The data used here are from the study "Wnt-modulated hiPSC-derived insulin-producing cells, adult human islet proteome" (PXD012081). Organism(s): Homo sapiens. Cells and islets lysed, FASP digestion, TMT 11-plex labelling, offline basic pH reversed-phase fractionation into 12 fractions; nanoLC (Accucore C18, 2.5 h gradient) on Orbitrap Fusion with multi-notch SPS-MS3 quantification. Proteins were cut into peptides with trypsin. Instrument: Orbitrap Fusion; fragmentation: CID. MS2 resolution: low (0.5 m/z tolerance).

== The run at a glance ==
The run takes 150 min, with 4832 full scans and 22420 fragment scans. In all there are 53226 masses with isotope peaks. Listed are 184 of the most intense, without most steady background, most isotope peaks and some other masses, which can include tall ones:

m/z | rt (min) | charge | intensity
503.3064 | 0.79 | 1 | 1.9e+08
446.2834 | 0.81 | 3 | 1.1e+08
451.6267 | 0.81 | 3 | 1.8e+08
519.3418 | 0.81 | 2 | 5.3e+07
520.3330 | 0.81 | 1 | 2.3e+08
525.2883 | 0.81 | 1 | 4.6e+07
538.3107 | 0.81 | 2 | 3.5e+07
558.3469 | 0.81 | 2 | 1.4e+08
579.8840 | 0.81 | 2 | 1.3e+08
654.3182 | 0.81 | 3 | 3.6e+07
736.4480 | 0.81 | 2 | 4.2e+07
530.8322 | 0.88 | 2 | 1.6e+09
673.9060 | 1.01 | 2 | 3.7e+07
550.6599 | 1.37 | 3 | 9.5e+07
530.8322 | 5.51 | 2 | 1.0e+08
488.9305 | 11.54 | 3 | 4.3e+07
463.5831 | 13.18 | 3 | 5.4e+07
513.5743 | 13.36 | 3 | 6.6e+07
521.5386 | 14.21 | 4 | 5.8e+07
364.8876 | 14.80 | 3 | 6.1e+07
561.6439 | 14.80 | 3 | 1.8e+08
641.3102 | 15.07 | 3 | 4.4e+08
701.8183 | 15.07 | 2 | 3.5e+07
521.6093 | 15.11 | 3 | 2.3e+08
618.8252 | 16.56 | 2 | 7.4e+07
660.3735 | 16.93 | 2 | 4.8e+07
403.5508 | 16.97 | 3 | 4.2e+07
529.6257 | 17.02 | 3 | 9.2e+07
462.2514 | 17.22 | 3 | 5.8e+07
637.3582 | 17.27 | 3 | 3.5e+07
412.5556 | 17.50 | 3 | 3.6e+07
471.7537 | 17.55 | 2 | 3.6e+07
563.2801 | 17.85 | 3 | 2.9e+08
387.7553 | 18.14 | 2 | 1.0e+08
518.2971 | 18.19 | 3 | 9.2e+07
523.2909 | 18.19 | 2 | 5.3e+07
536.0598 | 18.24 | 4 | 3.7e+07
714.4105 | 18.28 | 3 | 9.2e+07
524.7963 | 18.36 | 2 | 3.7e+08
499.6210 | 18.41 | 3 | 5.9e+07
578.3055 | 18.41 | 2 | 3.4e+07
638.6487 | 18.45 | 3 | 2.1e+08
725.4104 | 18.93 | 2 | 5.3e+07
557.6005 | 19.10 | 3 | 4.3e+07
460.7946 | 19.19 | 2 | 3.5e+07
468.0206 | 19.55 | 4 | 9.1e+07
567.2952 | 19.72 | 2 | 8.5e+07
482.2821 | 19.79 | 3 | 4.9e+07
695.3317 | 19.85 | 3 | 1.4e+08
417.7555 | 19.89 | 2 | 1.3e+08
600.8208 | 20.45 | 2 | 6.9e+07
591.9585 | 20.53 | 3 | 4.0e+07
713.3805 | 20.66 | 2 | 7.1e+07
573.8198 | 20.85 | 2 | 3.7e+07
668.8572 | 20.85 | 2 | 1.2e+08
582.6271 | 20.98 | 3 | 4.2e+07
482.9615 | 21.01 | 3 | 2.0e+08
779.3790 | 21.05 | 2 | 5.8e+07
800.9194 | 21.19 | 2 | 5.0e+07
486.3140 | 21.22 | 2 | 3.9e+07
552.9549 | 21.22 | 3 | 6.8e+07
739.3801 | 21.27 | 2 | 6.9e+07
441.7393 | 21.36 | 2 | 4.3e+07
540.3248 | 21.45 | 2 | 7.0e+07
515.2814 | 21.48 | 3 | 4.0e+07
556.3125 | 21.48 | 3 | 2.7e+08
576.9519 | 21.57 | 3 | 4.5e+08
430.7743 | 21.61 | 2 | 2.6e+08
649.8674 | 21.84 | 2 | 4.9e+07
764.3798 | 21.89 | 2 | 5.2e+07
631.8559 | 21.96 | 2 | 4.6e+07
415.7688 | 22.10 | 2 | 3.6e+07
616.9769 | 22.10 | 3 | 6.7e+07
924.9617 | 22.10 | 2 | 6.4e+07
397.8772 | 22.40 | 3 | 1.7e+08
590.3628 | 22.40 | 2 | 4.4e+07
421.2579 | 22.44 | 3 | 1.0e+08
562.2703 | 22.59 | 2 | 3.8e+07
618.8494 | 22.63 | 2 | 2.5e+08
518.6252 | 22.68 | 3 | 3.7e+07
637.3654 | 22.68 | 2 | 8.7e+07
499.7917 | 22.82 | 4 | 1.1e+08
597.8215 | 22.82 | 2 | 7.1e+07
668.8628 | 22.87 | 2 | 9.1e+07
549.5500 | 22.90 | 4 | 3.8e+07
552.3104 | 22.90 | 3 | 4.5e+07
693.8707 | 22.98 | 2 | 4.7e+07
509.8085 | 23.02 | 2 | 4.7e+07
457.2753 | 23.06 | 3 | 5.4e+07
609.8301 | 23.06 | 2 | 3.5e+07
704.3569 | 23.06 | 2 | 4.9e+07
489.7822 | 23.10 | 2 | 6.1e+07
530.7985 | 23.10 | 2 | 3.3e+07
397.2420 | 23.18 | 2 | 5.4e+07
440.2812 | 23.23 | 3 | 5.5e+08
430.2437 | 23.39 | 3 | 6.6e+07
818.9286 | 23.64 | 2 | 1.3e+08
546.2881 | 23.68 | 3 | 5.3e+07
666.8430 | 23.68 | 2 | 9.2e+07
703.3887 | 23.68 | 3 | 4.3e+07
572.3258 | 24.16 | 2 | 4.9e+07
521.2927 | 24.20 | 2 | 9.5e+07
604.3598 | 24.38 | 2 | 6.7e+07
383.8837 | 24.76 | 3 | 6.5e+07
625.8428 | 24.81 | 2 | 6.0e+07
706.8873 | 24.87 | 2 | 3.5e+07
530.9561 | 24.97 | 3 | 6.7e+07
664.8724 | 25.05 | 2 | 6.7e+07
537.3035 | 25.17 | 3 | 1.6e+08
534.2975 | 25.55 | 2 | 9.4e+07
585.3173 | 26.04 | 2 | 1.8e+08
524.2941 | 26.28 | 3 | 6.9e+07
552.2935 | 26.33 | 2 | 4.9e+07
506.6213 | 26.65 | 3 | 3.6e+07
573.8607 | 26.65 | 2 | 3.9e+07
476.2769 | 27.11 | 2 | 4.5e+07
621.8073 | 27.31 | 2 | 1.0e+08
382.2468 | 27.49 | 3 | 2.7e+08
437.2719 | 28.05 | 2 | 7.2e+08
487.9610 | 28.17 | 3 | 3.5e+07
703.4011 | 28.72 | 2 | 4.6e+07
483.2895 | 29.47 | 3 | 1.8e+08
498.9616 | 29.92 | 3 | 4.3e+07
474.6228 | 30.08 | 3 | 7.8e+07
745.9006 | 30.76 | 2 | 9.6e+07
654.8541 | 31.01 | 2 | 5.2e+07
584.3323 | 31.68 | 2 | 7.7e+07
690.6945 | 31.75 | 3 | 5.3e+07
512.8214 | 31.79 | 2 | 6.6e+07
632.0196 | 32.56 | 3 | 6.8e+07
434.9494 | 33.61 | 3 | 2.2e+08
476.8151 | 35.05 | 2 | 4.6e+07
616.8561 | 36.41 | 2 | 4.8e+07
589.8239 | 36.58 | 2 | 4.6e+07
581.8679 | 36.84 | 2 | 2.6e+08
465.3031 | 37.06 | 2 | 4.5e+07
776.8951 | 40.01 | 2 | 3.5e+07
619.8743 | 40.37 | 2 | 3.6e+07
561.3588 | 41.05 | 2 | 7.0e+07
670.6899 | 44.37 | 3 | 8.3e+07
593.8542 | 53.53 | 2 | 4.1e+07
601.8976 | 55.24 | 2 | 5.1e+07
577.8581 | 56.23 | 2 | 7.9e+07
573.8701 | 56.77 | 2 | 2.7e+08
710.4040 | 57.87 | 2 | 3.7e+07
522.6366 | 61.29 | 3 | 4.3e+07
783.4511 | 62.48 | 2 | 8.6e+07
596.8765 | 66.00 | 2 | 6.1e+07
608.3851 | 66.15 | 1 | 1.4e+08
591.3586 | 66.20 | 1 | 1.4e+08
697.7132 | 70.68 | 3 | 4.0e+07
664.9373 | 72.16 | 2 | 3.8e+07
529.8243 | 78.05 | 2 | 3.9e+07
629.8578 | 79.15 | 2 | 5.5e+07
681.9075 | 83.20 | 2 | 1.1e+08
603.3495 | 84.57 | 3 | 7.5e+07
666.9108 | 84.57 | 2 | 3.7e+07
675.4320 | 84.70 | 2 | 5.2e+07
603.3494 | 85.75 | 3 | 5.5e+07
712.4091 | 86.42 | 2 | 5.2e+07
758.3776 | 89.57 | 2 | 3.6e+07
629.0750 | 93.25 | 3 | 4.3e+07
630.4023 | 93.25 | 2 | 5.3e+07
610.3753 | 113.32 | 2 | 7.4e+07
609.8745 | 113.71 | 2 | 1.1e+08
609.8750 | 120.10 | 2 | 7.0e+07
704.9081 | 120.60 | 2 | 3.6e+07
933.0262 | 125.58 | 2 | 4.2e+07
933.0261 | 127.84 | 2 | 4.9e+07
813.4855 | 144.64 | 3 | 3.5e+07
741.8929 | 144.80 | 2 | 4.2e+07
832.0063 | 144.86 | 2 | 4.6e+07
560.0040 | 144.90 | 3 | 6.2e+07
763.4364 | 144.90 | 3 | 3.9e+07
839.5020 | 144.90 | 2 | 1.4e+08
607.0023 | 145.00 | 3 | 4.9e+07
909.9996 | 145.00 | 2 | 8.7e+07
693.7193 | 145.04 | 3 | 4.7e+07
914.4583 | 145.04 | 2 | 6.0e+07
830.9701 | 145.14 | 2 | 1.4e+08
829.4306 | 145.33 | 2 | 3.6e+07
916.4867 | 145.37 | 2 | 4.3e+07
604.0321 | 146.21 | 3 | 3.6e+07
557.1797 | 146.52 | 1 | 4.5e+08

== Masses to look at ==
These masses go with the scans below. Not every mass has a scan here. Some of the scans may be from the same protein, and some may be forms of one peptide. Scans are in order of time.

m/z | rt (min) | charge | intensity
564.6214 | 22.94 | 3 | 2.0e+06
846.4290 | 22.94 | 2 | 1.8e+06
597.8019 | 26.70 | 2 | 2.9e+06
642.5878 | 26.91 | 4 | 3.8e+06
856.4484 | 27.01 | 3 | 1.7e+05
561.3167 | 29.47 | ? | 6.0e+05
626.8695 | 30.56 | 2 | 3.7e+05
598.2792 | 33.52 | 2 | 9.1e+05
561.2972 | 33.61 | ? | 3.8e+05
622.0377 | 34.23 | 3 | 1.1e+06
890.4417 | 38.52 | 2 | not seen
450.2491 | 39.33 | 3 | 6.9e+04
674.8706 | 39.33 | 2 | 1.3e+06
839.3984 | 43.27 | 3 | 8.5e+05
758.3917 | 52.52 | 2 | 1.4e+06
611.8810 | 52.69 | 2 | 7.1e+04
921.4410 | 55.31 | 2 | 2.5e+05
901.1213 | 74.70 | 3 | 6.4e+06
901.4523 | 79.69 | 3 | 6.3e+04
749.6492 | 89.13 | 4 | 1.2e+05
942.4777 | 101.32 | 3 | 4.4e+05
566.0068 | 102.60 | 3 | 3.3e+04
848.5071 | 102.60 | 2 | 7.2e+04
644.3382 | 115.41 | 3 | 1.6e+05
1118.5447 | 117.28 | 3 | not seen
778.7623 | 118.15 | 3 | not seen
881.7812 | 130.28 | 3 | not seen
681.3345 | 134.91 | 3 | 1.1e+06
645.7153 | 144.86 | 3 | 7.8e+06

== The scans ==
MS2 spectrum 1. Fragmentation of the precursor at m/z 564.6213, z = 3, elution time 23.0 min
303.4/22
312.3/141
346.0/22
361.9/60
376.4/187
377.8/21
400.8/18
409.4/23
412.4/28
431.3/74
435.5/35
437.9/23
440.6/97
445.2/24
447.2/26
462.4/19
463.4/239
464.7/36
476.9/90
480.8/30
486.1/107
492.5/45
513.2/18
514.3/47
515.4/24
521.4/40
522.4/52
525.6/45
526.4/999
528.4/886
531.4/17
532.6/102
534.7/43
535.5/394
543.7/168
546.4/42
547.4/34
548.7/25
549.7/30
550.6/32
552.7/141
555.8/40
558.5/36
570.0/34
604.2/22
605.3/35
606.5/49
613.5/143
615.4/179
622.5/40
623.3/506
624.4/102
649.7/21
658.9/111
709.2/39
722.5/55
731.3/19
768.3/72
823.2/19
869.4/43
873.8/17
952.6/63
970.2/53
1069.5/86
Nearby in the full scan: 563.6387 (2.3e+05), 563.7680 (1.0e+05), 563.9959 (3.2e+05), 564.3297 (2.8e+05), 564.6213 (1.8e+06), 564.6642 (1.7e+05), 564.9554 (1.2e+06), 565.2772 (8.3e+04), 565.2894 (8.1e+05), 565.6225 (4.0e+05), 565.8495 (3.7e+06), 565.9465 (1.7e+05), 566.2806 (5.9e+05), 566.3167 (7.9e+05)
Marked peaks: 376.4 y1, 463.4 y2, 623.3 y3, 312.3 y3^2, 722.5 y4, 412.4 y5^2, 492.5 y6^2, 546.4 b4, 869.4 b6, 486.1 b7^2, 1069.5 b8, 535.5 b8^2, 658.9 b10^2, 605.3 y3-18, 528.4 b4-18, 476.9 b7-18^2, 526.4 b8-18^2, 615.4 b9^2 or y8-18^2
ID: (tmt)-GSATYC(cam)TVC(cam)SK(tmt), very high

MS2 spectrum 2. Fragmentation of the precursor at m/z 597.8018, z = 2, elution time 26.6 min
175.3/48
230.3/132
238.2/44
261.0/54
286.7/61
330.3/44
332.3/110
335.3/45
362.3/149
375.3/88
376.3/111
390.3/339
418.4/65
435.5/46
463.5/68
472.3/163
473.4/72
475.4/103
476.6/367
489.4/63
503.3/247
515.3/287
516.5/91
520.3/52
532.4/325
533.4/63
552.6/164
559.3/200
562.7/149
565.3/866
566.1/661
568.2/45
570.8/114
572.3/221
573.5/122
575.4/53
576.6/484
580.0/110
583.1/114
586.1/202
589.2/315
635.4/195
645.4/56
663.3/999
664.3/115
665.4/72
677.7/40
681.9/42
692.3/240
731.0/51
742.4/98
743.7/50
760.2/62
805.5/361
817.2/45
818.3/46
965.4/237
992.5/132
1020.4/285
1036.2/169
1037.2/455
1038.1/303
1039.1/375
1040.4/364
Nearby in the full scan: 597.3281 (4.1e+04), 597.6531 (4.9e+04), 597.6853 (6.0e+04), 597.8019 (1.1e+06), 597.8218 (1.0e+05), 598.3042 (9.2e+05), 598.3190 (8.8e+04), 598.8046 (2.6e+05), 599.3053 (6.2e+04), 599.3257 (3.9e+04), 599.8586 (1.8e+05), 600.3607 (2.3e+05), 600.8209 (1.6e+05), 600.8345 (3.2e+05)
Marked peaks: 175.3 y1, 435.5 y3, 532.4 y4, 692.3 y5, 805.5 y6, 390.3 b1, 503.3 b2, 663.3 b3, 1020.4 b6, 418.4 y3-17, 515.3 y4-17, 645.4 b3-18, 742.4 b4-18, 362.3 a1, 475.4 a2, 635.4 a3, 992.5 a6, 589.2 precursor-18^2, 516.5 y4-17 M+1, 533.4 y4 M+1, 664.3 b3 M+1
ID: (tmt)-C(cam)IC(cam)PPYR, very high

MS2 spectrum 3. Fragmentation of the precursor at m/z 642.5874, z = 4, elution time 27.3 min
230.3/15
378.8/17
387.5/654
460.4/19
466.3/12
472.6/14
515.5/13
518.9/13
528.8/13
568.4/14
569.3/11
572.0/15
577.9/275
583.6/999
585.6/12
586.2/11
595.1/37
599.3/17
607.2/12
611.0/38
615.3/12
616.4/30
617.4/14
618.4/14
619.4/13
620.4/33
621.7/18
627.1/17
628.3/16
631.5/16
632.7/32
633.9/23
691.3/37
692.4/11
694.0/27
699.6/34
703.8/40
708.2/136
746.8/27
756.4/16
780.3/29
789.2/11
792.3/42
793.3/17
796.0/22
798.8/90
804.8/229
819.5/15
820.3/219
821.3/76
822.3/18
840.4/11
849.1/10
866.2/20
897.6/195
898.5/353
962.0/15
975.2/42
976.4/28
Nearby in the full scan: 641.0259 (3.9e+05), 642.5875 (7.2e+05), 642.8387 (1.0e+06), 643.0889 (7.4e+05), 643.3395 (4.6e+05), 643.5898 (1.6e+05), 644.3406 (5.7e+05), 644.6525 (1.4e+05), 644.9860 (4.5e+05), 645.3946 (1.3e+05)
Marked peaks: 387.5 y5^2, 583.6 y14^3, 620.4 b3, 691.3 b4, 820.3 b5, 708.2 b10^2, 804.8 b12^2, 897.6 b14^2, 798.8 b18^3, 796.0 b12-18^2, 692.4 b4 M+1, 821.3 b5 M+1
ID: (tmt)-TEC(cam)AEPPRDEPPADGALK(tmt)R, very high

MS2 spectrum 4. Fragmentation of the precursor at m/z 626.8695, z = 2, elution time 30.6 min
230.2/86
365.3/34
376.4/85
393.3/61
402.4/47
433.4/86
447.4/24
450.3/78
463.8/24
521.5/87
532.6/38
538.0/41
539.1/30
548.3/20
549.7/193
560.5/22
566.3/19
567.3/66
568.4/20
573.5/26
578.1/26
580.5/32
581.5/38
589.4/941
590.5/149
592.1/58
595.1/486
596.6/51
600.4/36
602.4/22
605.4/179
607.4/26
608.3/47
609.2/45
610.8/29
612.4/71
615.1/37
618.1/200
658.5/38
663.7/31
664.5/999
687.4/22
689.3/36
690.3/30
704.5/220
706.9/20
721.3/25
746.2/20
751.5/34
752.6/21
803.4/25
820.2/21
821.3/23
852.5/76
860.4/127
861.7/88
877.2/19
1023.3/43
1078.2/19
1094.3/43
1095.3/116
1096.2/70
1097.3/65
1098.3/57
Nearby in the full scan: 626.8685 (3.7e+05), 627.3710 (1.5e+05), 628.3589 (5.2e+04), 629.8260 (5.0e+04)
Marked peaks: 376.4 y1, 433.4 y2, 589.4 y4, 704.5 y5, 402.4 y6^2, 393.3 b1, 450.3 b2, 664.5 b4, 721.3 b5, 687.4 y5-17, 365.3 a1, 521.5 a3, 618.1 precursor-18^2, 590.5 y4 M+1
ID: (tmt)-YGVN(deam)GVGK(tmt), very high

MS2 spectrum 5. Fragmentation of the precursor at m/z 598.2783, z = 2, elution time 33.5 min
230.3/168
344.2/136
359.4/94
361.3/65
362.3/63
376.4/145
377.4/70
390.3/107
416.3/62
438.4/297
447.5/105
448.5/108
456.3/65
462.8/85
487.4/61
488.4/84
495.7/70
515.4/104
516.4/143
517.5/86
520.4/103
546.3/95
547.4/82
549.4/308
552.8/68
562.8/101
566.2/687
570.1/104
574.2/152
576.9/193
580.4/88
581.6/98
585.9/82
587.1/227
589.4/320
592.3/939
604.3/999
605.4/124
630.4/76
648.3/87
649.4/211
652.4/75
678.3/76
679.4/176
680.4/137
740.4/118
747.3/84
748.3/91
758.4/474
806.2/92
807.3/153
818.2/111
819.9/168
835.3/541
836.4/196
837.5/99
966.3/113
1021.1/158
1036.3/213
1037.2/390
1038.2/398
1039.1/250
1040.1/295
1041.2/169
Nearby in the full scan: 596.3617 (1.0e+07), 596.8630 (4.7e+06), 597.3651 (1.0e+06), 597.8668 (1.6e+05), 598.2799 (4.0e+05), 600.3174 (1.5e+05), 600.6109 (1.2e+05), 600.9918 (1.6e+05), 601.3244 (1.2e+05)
Marked peaks: 361.3 y2, 604.3 y4, 390.3 b1, 592.3 b3, 649.4 b4, 835.3 b5, 344.2 y2-17, 574.2 b3-18, 589.4 precursor-18^2, 605.4 y4 M+1, 836.4 b5 M+1
ID: (tmt)-C(cam)SDGWWR, very high

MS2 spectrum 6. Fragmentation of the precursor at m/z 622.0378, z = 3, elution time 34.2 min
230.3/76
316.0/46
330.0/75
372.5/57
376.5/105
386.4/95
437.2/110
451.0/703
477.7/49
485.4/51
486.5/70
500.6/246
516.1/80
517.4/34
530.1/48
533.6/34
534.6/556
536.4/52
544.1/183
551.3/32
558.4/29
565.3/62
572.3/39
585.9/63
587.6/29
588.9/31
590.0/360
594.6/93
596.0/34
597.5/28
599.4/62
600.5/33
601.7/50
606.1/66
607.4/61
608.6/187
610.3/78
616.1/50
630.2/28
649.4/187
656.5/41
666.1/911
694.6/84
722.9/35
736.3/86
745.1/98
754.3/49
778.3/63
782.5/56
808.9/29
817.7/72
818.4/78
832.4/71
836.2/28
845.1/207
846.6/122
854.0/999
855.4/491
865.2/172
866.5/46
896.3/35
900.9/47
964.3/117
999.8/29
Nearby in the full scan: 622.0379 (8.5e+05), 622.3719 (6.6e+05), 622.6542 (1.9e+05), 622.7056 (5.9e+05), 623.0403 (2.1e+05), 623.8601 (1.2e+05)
Marked peaks: 376.5 y1, 534.6 y3, 649.4 y4, 778.3 y5, 865.2 y6, 964.3 y7, 782.5 y10^2, 386.4 b3^2, 451.0 b4^2, 999.8 b5, 500.6 b5^2, 544.1 b6^2, 608.6 b7^2, 666.1 b8^2, 694.6 b9^2, 745.1 b10^2, 517.4 y3-17, 736.3 b10-18^2 or b10-17^2
ID: (tmt)-AK(tmt)IEVSEDGTK(tmt), very high

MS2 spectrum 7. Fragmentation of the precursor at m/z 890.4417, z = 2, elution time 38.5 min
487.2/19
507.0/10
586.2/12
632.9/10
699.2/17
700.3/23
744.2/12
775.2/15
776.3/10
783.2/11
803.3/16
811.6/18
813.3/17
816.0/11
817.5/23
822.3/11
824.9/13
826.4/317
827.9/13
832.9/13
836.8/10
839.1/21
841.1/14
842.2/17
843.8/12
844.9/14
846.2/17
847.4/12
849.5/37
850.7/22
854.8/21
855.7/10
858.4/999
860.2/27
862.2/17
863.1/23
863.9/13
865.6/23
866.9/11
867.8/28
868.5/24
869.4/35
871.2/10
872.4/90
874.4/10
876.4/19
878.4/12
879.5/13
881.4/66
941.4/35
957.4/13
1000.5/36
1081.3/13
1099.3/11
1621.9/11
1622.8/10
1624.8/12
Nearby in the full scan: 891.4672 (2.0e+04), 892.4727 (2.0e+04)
Marked peaks: 839.1 y7, 941.4 b7, 881.4 precursor-18^2
ID: (tmt)-AGEVINQPM(ox)M(ox)MAAR, very low; (tmt)-AGEVINQPMM(ox)M(ox)AAR, very low; (tmt)-AGEVINQPM(ox)MM(ox)AAR, very low
Positional isomers that this scan does not fully resolve.

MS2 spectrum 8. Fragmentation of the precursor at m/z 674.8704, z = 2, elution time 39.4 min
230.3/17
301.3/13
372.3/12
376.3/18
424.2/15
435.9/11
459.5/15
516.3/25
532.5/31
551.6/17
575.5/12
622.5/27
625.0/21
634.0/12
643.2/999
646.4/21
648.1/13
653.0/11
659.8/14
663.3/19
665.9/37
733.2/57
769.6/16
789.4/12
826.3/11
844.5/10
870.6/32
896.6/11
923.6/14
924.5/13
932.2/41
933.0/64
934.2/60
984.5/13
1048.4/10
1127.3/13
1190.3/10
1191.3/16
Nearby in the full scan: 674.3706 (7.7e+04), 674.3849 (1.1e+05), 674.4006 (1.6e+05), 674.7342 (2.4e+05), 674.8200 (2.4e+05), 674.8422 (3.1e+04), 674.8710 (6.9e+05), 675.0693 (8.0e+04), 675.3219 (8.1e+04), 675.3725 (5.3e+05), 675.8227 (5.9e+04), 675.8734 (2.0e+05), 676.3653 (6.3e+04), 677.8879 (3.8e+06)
Marked peaks: 622.5 b4, 665.9 precursor-18^2
ID: (tmt)-AASYFGM(ox)K(tmt), high

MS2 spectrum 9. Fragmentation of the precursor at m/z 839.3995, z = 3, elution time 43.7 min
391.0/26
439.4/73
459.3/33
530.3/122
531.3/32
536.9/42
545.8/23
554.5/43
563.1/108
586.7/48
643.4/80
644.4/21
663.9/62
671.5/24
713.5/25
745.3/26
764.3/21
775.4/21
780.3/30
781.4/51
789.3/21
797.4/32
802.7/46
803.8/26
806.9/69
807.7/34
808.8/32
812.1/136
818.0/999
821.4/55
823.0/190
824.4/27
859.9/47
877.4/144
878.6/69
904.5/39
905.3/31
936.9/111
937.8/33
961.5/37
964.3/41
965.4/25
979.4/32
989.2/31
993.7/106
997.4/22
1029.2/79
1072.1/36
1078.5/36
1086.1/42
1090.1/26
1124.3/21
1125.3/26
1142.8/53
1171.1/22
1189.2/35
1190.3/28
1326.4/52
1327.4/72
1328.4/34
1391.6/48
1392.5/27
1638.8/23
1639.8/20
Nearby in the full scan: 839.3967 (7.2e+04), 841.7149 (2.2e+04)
Marked peaks: 459.3 y4, 530.3 y5, 643.4 y6, 780.3 y7, 877.4 y8, 563.1 y10^2, 663.9 y12^2, 713.5 y13^2, 993.7 b15^2, 812.1 b12-17^2, 531.3 y5 M+1, 644.4 y6 M+1, 878.6 y8 M+1
ID: QMEK(tmt)DETVSDC(cam)SPHIANIGR, high

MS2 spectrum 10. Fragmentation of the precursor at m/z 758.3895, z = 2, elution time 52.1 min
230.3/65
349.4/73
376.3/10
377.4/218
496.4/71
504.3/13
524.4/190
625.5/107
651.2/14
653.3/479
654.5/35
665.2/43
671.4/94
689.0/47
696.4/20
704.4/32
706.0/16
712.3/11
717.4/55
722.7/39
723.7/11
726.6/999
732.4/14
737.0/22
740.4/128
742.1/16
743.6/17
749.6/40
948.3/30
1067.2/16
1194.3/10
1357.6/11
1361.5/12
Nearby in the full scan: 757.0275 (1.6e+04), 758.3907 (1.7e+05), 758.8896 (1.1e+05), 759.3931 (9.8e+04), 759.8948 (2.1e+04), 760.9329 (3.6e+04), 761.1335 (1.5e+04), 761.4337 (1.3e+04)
Marked peaks: 349.4 y5^2, 732.4 b5, 948.3 b7, 704.4 a5, 749.6 precursor-18^2
ID: (tmt)-SSTNLSEFVM(ox)R, high

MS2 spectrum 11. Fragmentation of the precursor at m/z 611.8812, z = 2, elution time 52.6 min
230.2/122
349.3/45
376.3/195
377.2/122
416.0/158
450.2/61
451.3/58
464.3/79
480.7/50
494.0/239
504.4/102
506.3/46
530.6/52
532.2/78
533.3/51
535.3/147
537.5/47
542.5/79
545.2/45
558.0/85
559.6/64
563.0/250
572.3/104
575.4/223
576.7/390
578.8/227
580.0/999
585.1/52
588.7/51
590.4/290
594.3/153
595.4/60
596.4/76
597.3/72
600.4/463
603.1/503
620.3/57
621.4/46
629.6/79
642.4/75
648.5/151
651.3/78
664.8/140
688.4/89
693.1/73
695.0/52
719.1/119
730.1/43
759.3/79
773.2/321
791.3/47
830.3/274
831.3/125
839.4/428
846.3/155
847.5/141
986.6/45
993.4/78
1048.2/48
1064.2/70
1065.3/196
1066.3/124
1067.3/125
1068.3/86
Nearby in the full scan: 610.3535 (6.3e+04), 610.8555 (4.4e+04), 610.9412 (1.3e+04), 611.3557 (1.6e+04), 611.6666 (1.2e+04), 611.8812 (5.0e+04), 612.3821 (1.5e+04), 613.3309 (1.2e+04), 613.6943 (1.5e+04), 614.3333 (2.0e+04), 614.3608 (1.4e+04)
Marked peaks: 376.3 y1, 504.4 y2, 575.4 y3, 688.4 y4, 464.3 b2, 535.3 b3, 648.5 b4, 349.3 a1, 603.1 precursor-18^2
ID: (tmt)-FSAIAQK(tmt), very high

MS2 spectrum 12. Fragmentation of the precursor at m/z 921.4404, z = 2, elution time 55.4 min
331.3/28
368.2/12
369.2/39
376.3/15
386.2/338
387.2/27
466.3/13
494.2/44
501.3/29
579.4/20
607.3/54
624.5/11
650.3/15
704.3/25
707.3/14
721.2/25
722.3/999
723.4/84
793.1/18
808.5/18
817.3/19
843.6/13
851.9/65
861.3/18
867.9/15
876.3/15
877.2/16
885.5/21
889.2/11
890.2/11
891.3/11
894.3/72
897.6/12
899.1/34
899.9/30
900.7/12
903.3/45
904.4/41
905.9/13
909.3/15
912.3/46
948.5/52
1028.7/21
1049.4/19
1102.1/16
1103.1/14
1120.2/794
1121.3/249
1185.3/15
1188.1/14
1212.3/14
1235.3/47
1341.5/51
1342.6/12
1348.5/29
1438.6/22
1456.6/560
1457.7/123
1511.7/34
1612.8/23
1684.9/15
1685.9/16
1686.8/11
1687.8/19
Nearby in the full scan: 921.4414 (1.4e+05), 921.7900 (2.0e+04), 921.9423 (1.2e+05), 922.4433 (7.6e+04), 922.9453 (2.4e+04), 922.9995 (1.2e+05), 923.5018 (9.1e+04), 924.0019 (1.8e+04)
Marked peaks: 386.2 y3, 501.3 y4, 894.3 y7, 1120.2 y9, 1348.5 y11, 1511.7 y12, 331.3 b1, 494.2 b2, 607.3 b3, 722.3 b4, 948.5 b6, 1341.5 b9, 1456.6 b10, 369.2 y3-17, 704.3 b4-18, 1438.6 b10-18, 579.4 a3, 912.3 precursor-18^2, 387.2 y3 M+1, 723.4 b4 M+1, 1121.3 y9 M+1, 1342.6 b9 M+1, 1457.7 b10 M+1
ID: (tmt)-TYIDPETYEDPNR, very high

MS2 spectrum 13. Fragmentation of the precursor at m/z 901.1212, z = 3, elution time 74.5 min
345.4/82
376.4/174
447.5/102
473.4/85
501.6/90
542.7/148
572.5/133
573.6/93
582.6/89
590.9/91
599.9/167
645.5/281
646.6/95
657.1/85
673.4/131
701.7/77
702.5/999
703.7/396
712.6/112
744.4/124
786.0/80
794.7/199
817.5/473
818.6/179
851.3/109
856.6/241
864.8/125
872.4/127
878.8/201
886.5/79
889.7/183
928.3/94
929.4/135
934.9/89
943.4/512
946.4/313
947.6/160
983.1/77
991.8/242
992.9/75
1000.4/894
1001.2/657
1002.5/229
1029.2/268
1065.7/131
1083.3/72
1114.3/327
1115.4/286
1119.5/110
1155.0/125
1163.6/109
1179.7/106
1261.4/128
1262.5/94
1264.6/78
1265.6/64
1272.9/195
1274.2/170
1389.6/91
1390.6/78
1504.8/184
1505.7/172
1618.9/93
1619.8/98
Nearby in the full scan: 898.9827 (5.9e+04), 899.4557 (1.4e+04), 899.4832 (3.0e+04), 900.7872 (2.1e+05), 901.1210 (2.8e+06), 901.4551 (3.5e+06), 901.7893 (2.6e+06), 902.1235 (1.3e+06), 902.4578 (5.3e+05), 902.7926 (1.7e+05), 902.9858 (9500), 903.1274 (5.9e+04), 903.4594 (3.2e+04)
Marked peaks: 376.4 y1, 447.5 y2, 645.5 y4, 702.5 y5, 817.5 y6, 946.4 y7, 1083.3 y8, 657.1 y10^2, 794.7 y12^2, 851.3 y13^2, 1065.7 y17^2, 345.4 b1, 473.4 b2, 572.5 b3, 673.4 b4, 744.4 b5, 872.4 b6, 1389.6 b10, 1504.8 b11, 1618.9 b12, 878.8 b13^2, 943.4 b14^2, 1000.4 b15^2, 1029.2 b16^2, 1163.6 b19^2, 646.6 y4 M+1, 703.7 y5 M+1, 818.6 y6 M+1, 947.6 y7 M+1, 1390.6 b10 M+1, 1505.7 b11 M+1, 1619.8 b12 M+1
ID: (tmt)-DQVTAQEIFQDNHEDGPTAK(tmt), very high

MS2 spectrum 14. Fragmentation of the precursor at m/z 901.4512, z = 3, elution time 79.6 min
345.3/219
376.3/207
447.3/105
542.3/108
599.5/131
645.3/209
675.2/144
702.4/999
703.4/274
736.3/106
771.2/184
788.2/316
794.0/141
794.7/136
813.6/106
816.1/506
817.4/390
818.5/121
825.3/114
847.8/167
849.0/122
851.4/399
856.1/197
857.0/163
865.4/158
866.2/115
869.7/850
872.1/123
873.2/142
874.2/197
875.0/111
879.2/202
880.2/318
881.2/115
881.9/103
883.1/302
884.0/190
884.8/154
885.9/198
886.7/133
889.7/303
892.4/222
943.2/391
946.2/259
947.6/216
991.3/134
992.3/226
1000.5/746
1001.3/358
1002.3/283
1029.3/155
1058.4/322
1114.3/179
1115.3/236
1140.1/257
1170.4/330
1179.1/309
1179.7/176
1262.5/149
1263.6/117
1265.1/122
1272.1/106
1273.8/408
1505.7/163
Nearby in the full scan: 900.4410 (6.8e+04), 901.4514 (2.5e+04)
Marked peaks: 376.3 y1, 447.3 y2, 645.3 y4, 702.4 y5, 817.4 y6, 946.2 y7, 542.3 y8^2, 794.7 y12^2, 851.4 y13^2, 1179.7 y19^2, 345.3 b1, 1114.3 b8, 879.2 b13^2, 943.2 b14^2, 1029.3 b16^2, 1001.3 b15^2 or b7, 703.4 y5 M+1, 818.5 y6 M+1
ID: (tmt)-DQVTAQEIFQDN(deam)HEDGPTAK(tmt), low; (tmt)-DQVTAQEIFQ(deam)DNHEDGPTAK(tmt), very low; (tmt)-DQVTAQ(deam)EIFQDNHEDGPTAK(tmt), very low; (tmt)-DQ(deam)VTAQEIFQDNHEDGPTAK(tmt), very low
Positional isomers that this scan does not fully resolve.

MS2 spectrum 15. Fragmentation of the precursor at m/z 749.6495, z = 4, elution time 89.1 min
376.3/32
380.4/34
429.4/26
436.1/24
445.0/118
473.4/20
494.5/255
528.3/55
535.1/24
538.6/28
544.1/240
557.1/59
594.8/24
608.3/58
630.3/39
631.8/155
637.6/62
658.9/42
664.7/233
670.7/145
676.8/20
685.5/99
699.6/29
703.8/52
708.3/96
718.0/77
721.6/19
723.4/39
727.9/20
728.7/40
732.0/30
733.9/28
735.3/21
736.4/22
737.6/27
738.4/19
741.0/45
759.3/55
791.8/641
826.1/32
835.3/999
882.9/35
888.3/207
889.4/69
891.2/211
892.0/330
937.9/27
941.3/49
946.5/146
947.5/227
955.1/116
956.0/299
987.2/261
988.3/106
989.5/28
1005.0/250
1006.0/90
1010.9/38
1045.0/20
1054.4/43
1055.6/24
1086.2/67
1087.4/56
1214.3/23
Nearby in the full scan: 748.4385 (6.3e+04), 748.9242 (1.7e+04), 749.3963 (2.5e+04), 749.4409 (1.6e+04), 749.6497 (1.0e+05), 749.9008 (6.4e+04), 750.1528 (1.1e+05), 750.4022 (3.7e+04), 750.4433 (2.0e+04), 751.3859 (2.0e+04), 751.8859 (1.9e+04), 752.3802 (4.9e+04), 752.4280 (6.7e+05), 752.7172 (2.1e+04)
Marked peaks: 685.5 y9^2, 791.8 y11^2, 835.3 y12^2, 891.2 y13^2, 956.0 y14^2, 1005.0 y15^2, 1054.4 y16^2, 630.3 b4, 759.3 b5, 888.3 b6, 987.2 b7, 1214.3 b9, 708.3 b11^2, 946.5 y14-18^2, 889.4 b6 M+1, 988.3 b7 M+1
ID: (tmt)-AQSNEEVVQLSPDEETK(tmt)DLIHR, very high

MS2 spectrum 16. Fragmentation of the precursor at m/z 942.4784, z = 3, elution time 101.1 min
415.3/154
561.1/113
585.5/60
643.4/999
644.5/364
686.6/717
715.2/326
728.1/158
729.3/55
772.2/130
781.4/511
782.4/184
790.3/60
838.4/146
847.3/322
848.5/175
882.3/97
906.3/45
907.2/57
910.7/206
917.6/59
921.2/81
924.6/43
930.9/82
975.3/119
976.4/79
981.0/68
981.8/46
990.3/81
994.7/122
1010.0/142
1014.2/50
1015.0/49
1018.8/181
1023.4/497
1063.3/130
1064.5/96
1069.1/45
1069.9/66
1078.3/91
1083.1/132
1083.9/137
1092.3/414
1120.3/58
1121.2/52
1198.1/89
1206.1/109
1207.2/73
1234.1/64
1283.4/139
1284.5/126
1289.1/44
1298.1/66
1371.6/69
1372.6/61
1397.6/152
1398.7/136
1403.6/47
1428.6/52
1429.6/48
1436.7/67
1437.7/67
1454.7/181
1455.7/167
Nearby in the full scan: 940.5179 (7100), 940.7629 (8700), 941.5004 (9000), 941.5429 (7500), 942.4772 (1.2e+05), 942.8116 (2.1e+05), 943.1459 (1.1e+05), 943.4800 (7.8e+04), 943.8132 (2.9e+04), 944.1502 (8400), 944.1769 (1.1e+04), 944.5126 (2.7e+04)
Marked peaks: 643.4 y6, 790.3 y7, 847.3 y8, 975.3 y9, 1371.6 y13, 686.6 y13^2, 1428.6 y14, 715.2 y14^2, 882.3 y17^2, 994.7 y19^2, 1023.4 y20^2, 1206.1 y24^2, 781.4 b6, 838.4 b7, 1397.6 b12, 1454.7 b13, 728.1 b13^2, 990.3 b18^2, 1018.8 b19^2, 1092.3 b20^2, 1234.1 b23^2, 1298.1 b24^2, 1436.7 b13-18, 1437.7 b13-17, 981.0 b18-18^2, 1083.1 b20-18^2, 772.2 y15^2 or y7-18, 644.5 y6 M+1, 782.4 b6 M+1, 976.4 y9 M+1, 1372.6 y13 M+1, 1398.7 b12 M+1, 1429.6 y14 M+1, 1455.7 b13 M+1
ID: (tmt)-GQP(ox)GPVGPQGYNGP(ox)P(ox)GLQGFP(ox)GLQGR, moderate

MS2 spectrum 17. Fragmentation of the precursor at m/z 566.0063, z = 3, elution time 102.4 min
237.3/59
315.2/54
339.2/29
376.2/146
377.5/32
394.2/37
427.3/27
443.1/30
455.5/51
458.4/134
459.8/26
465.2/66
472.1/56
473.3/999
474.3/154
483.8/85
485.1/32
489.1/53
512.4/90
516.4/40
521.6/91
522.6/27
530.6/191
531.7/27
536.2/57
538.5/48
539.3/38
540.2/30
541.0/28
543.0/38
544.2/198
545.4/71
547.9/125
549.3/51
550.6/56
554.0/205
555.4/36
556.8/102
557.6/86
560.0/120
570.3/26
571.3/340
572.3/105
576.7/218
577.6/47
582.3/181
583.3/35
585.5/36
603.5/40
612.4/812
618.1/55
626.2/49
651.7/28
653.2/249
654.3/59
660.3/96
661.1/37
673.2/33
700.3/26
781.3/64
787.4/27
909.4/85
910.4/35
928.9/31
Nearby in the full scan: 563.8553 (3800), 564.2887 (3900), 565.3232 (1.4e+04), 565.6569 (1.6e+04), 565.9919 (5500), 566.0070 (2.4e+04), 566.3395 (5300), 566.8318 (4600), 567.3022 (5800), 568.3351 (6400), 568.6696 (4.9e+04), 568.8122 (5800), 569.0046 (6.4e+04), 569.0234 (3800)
Marked peaks: 376.2 y1, 473.3 y2, 544.2 y3, 787.4 y6, 394.2 y6^2, 571.3 b3, 781.3 b5, 909.4 b6, 483.8 b7^2, 512.4 b8^2, 576.7 b9^2, 612.4 b10^2, 458.4 y7^2 or b2, 560.0 precursor-18^3, 474.3 y2 M+1, 545.4 y3 M+1, 572.3 b3 M+1, 910.4 b6 M+1
ID: (tmt)-DLIPLQGGEAPK(tmt), very high

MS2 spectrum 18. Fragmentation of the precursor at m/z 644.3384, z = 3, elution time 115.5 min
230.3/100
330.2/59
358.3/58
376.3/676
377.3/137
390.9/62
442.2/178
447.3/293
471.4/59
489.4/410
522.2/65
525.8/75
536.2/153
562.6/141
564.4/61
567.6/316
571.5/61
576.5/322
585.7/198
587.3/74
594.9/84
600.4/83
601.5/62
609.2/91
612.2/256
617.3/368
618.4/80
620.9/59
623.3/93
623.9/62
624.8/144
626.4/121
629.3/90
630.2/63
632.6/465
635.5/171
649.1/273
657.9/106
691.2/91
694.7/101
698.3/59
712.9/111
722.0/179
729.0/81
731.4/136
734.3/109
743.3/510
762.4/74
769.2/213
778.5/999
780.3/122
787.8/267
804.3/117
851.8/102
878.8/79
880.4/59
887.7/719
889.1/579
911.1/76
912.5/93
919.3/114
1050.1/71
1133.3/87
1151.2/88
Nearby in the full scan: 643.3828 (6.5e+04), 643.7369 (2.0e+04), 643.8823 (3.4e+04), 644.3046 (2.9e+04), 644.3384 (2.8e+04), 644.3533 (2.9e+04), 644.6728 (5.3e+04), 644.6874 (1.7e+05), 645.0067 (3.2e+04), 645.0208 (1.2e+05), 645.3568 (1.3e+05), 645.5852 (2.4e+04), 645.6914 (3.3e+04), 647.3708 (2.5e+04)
Marked peaks: 376.3 y1, 489.4 y2, 617.3 y3, 780.3 y4, 390.9 y4^2, 564.4 y7^2, 620.9 y8^2, 691.2 b4, 804.3 b5, 919.3 b6, 525.8 b7^2, 576.5 b8^2, 657.9 b9^2, 722.0 b10^2, 778.5 b11^2, 358.3 y1-18, 471.4 y2-18, 600.4 y3-17, 762.4 y4-18, 567.6 b8-18^2, 649.1 b9-18^2, 712.9 b10-18^2, 377.3 y1 M+1, 618.4 y3 M+1
ID: (tmt)-SNMEIDMTYQLK(tmt), very high

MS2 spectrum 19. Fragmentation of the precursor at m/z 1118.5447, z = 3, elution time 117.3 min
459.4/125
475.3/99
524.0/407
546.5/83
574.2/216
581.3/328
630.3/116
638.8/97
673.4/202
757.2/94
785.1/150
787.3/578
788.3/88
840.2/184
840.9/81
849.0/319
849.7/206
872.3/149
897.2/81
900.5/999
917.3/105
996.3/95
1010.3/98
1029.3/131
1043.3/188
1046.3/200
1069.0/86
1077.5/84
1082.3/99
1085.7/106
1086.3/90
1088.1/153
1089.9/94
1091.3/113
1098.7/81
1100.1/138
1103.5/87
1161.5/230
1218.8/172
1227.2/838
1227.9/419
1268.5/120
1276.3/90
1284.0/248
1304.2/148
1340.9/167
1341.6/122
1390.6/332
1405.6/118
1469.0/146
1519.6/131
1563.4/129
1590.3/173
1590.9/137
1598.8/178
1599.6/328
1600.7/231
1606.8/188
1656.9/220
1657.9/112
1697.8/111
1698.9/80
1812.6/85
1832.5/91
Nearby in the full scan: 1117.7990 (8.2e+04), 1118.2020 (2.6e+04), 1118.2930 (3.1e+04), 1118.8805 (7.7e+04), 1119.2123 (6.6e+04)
Marked peaks: 917.3 y6, 459.4 y6^2, 1046.3 y7, 524.0 y7^2, 1161.5 y8, 581.3 y8^2, 1276.3 y9, 638.8 y9^2, 1405.6 y10, 1697.8 y12, 1812.6 y13, 1043.3 y15^2, 1227.2 y19^2, 1284.0 y20^2, 1340.9 y21^2, 1390.6 y22^2, 1469.0 y24^2, 1519.6 y25^2, 475.3 b3, 574.2 b4, 673.4 b5, 787.3 b6, 900.5 b7, 1268.5 b11, 1656.9 b14, 1590.3 b25^2, 1088.1 b18-18^2, 788.3 b6 M+1, 1657.9 b14 M+1, 1698.9 y12 M+1
ID: (tmt)-STGVVNIPAAEC(cam)LDEYEDDEAGQK(tmt)ER, very high

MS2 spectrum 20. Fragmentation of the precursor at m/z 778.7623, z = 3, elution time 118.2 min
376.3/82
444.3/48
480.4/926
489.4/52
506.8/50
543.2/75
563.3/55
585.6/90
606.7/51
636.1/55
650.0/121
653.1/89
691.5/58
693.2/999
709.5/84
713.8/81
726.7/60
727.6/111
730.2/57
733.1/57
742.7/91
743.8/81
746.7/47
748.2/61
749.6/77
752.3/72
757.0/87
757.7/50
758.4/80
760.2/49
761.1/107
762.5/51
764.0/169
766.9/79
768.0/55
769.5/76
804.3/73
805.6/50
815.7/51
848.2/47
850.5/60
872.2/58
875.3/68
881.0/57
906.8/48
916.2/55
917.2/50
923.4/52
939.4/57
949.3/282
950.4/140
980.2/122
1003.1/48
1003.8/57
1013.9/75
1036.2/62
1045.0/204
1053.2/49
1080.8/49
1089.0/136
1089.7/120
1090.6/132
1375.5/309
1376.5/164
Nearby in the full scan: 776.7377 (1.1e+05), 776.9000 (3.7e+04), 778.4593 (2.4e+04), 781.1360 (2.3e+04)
Marked peaks: 761.1 y7, 1375.5 y12, 1003.8 y16^2, 480.4 b5^2, 585.6 b7^2, 650.0 b8^2, 713.8 b9^2, 1045.0 b15^2, 1080.8 b16^2, 1376.5 y12 M+1
ID: (tmt)-VTGK(tmt)DPLEQFGISEEAR, very high

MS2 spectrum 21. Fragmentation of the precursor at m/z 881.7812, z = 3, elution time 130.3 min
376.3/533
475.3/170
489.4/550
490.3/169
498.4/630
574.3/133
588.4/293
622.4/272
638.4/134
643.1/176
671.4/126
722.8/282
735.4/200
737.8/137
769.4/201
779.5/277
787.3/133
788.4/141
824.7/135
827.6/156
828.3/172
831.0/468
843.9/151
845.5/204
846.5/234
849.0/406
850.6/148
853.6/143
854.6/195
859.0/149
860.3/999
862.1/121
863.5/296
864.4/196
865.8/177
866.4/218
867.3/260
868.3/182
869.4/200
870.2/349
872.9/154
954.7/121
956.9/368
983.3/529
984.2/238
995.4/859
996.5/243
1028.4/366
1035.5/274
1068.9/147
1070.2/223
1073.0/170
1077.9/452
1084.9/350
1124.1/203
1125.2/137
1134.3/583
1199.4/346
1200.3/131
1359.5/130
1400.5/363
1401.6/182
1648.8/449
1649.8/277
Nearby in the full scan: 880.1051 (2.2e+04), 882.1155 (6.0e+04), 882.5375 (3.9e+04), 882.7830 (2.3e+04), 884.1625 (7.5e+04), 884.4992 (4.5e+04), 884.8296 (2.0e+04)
Marked peaks: 376.3 y1, 489.4 y2, 588.4 y3, 735.4 y4, 995.4 y6, 498.4 y6^2, 722.8 y9^2, 787.3 y10^2, 831.0 y11^2, 870.2 b6, 983.3 b7, 1199.4 b9, 1359.5 b10, 1648.8 b12, 824.7 b12^2, 1028.4 b15^2, 1077.9 b16^2, 1134.3 b17^2, 671.4 b10-18^2, 1068.9 b16-18^2, 490.3 y2 M+1, 984.2 b7 M+1, 996.5 y6 M+1, 1200.3 b9 M+1, 1649.8 b12 M+1
ID: (tmt)-VLQQGDISEC(cam)C(cam)EPYM(ox)VLK(tmt), very high

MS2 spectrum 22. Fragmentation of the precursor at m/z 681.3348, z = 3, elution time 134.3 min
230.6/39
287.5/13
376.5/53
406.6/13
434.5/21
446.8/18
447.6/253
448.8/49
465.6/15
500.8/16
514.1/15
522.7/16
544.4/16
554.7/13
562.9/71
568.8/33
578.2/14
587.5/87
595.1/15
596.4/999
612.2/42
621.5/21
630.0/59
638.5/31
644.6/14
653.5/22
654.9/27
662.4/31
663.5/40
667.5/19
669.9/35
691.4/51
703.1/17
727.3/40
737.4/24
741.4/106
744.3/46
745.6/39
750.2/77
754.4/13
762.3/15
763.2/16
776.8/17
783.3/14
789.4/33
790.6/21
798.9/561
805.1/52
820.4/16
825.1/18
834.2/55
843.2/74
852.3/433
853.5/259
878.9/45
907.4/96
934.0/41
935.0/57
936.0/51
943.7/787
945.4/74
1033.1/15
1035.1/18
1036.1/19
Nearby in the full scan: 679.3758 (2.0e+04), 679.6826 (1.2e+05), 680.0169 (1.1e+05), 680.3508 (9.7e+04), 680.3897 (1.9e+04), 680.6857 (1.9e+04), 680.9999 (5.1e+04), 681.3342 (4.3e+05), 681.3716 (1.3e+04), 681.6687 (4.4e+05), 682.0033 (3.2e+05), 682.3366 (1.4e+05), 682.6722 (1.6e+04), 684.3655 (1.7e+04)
Marked peaks: 376.5 y1, 447.6 y2, 691.4 y4, 653.5 y9^2, 805.1 y12^2, 434.5 b2, 638.5 b4, 737.4 b5, 852.3 b6, 448.8 y2 M+1
ID: (tmt)-GFGFVDFNSEEDAK(tmt) + a sodium ion in place of a proton (+21.982 Da) (site open), high

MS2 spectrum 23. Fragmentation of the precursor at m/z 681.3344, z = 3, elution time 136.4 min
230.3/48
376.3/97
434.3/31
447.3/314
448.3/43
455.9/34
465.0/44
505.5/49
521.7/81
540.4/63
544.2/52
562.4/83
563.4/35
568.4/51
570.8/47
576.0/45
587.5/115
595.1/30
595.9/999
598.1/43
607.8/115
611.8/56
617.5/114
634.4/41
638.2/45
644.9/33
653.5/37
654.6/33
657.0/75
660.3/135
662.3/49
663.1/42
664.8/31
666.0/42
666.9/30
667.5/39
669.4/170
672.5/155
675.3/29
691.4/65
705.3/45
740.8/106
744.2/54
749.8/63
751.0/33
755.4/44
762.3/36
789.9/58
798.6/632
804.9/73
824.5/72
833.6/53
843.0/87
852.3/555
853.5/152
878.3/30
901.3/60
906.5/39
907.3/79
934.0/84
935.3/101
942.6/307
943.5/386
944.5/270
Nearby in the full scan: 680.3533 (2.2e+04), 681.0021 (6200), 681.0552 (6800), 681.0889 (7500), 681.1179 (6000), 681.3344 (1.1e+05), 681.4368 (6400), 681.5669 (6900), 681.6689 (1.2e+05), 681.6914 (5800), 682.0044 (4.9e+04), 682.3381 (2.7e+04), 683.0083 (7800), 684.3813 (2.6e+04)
Marked peaks: none made
ID: no reliable match

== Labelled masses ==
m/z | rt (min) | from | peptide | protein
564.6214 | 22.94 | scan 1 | (tmt)-GSATYC(cam)TVC(cam)SK(tmt) | ZNF622
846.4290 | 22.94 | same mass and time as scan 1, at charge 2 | (tmt)-GSATYC(cam)TVC(cam)SK(tmt) | ZNF622
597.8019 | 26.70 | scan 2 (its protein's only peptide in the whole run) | (tmt)-C(cam)IC(cam)PPYR | TMEM9 (rests on one peptide)
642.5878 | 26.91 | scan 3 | (tmt)-TEC(cam)AEPPRDEPPADGALK(tmt)R | PPP5C
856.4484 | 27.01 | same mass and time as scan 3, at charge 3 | (tmt)-TEC(cam)AEPPRDEPPADGALK(tmt)R | PPP5C
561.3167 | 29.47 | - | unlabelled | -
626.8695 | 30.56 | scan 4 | (tmt)-YGVN(deam)GVGK(tmt) | SERPINE2
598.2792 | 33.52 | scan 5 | (tmt)-C(cam)SDGWWR | NCK1 (or a close relative)
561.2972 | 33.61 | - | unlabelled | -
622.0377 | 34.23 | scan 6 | (tmt)-AK(tmt)IEVSEDGTK(tmt) | SERPINE2
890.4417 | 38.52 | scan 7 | (tmt)-AGEVINQPM(ox)M(ox)MAAR (site uncertain) | VCL
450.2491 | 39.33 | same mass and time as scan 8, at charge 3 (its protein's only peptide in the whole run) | (tmt)-AASYFGM(ox)K(tmt) | SGPL1 (rests on one peptide)
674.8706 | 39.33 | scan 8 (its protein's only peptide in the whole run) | (tmt)-AASYFGM(ox)K(tmt) | SGPL1 (rests on one peptide)
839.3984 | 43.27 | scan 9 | QMEK(tmt)DETVSDC(cam)SPHIANIGR | CAPZB
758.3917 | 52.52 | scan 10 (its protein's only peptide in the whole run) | (tmt)-SSTNLSEFVM(ox)R | FASTKD5 (rests on one peptide)
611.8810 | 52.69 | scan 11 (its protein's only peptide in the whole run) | (tmt)-FSAIAQK(tmt) | KIF20B (rests on one peptide)
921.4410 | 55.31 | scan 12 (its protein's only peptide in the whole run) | (tmt)-TYIDPETYEDPNR | EPHA7 (rests on one peptide)
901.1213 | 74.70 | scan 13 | (tmt)-DQVTAQEIFQDNHEDGPTAK(tmt) | XRCC5
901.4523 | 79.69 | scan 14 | (tmt)-DQVTAQEIFQDN(deam)HEDGPTAK(tmt) (site uncertain) | XRCC5
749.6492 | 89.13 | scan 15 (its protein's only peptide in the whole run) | (tmt)-AQSNEEVVQLSPDEETK(tmt)DLIHR | RNASEL (rests on one peptide)
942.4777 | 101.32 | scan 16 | (tmt)-GQP(ox)GPVGPQGYNGP(ox)P(ox)GLQGFP(ox)GLQGR (uncertain) | COL4A2, if the peptide is right
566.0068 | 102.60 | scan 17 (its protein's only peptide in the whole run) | (tmt)-DLIPLQGGEAPK(tmt) | SLC2A10 (rests on one peptide)
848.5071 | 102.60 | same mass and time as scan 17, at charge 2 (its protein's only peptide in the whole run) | (tmt)-DLIPLQGGEAPK(tmt) | SLC2A10 (rests on one peptide)
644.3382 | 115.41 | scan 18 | (tmt)-SNMEIDMTYQLK(tmt) | ROCK2
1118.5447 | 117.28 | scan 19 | (tmt)-STGVVNIPAAEC(cam)LDEYEDDEAGQK(tmt)ER | PAWR
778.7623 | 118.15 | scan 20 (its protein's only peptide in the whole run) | (tmt)-VTGK(tmt)DPLEQFGISEEAR | PLEKHJ1 (rests on one peptide)
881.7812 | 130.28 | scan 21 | (tmt)-VLQQGDISEC(cam)C(cam)EPYM(ox)VLK(tmt) | DOCK6
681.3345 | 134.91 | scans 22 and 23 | (tmt)-GFGFVDFNSEEDAK(tmt) plus a sodium ion in place of a proton (+21.982 Da), site not determined | NCL
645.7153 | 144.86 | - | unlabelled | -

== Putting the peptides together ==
- Scans 4 and 6: 2 peptides of Glia-derived nexin (SERPINE2, P07093). These scans cover residues 83-90 and 343-353 of its 398 residues.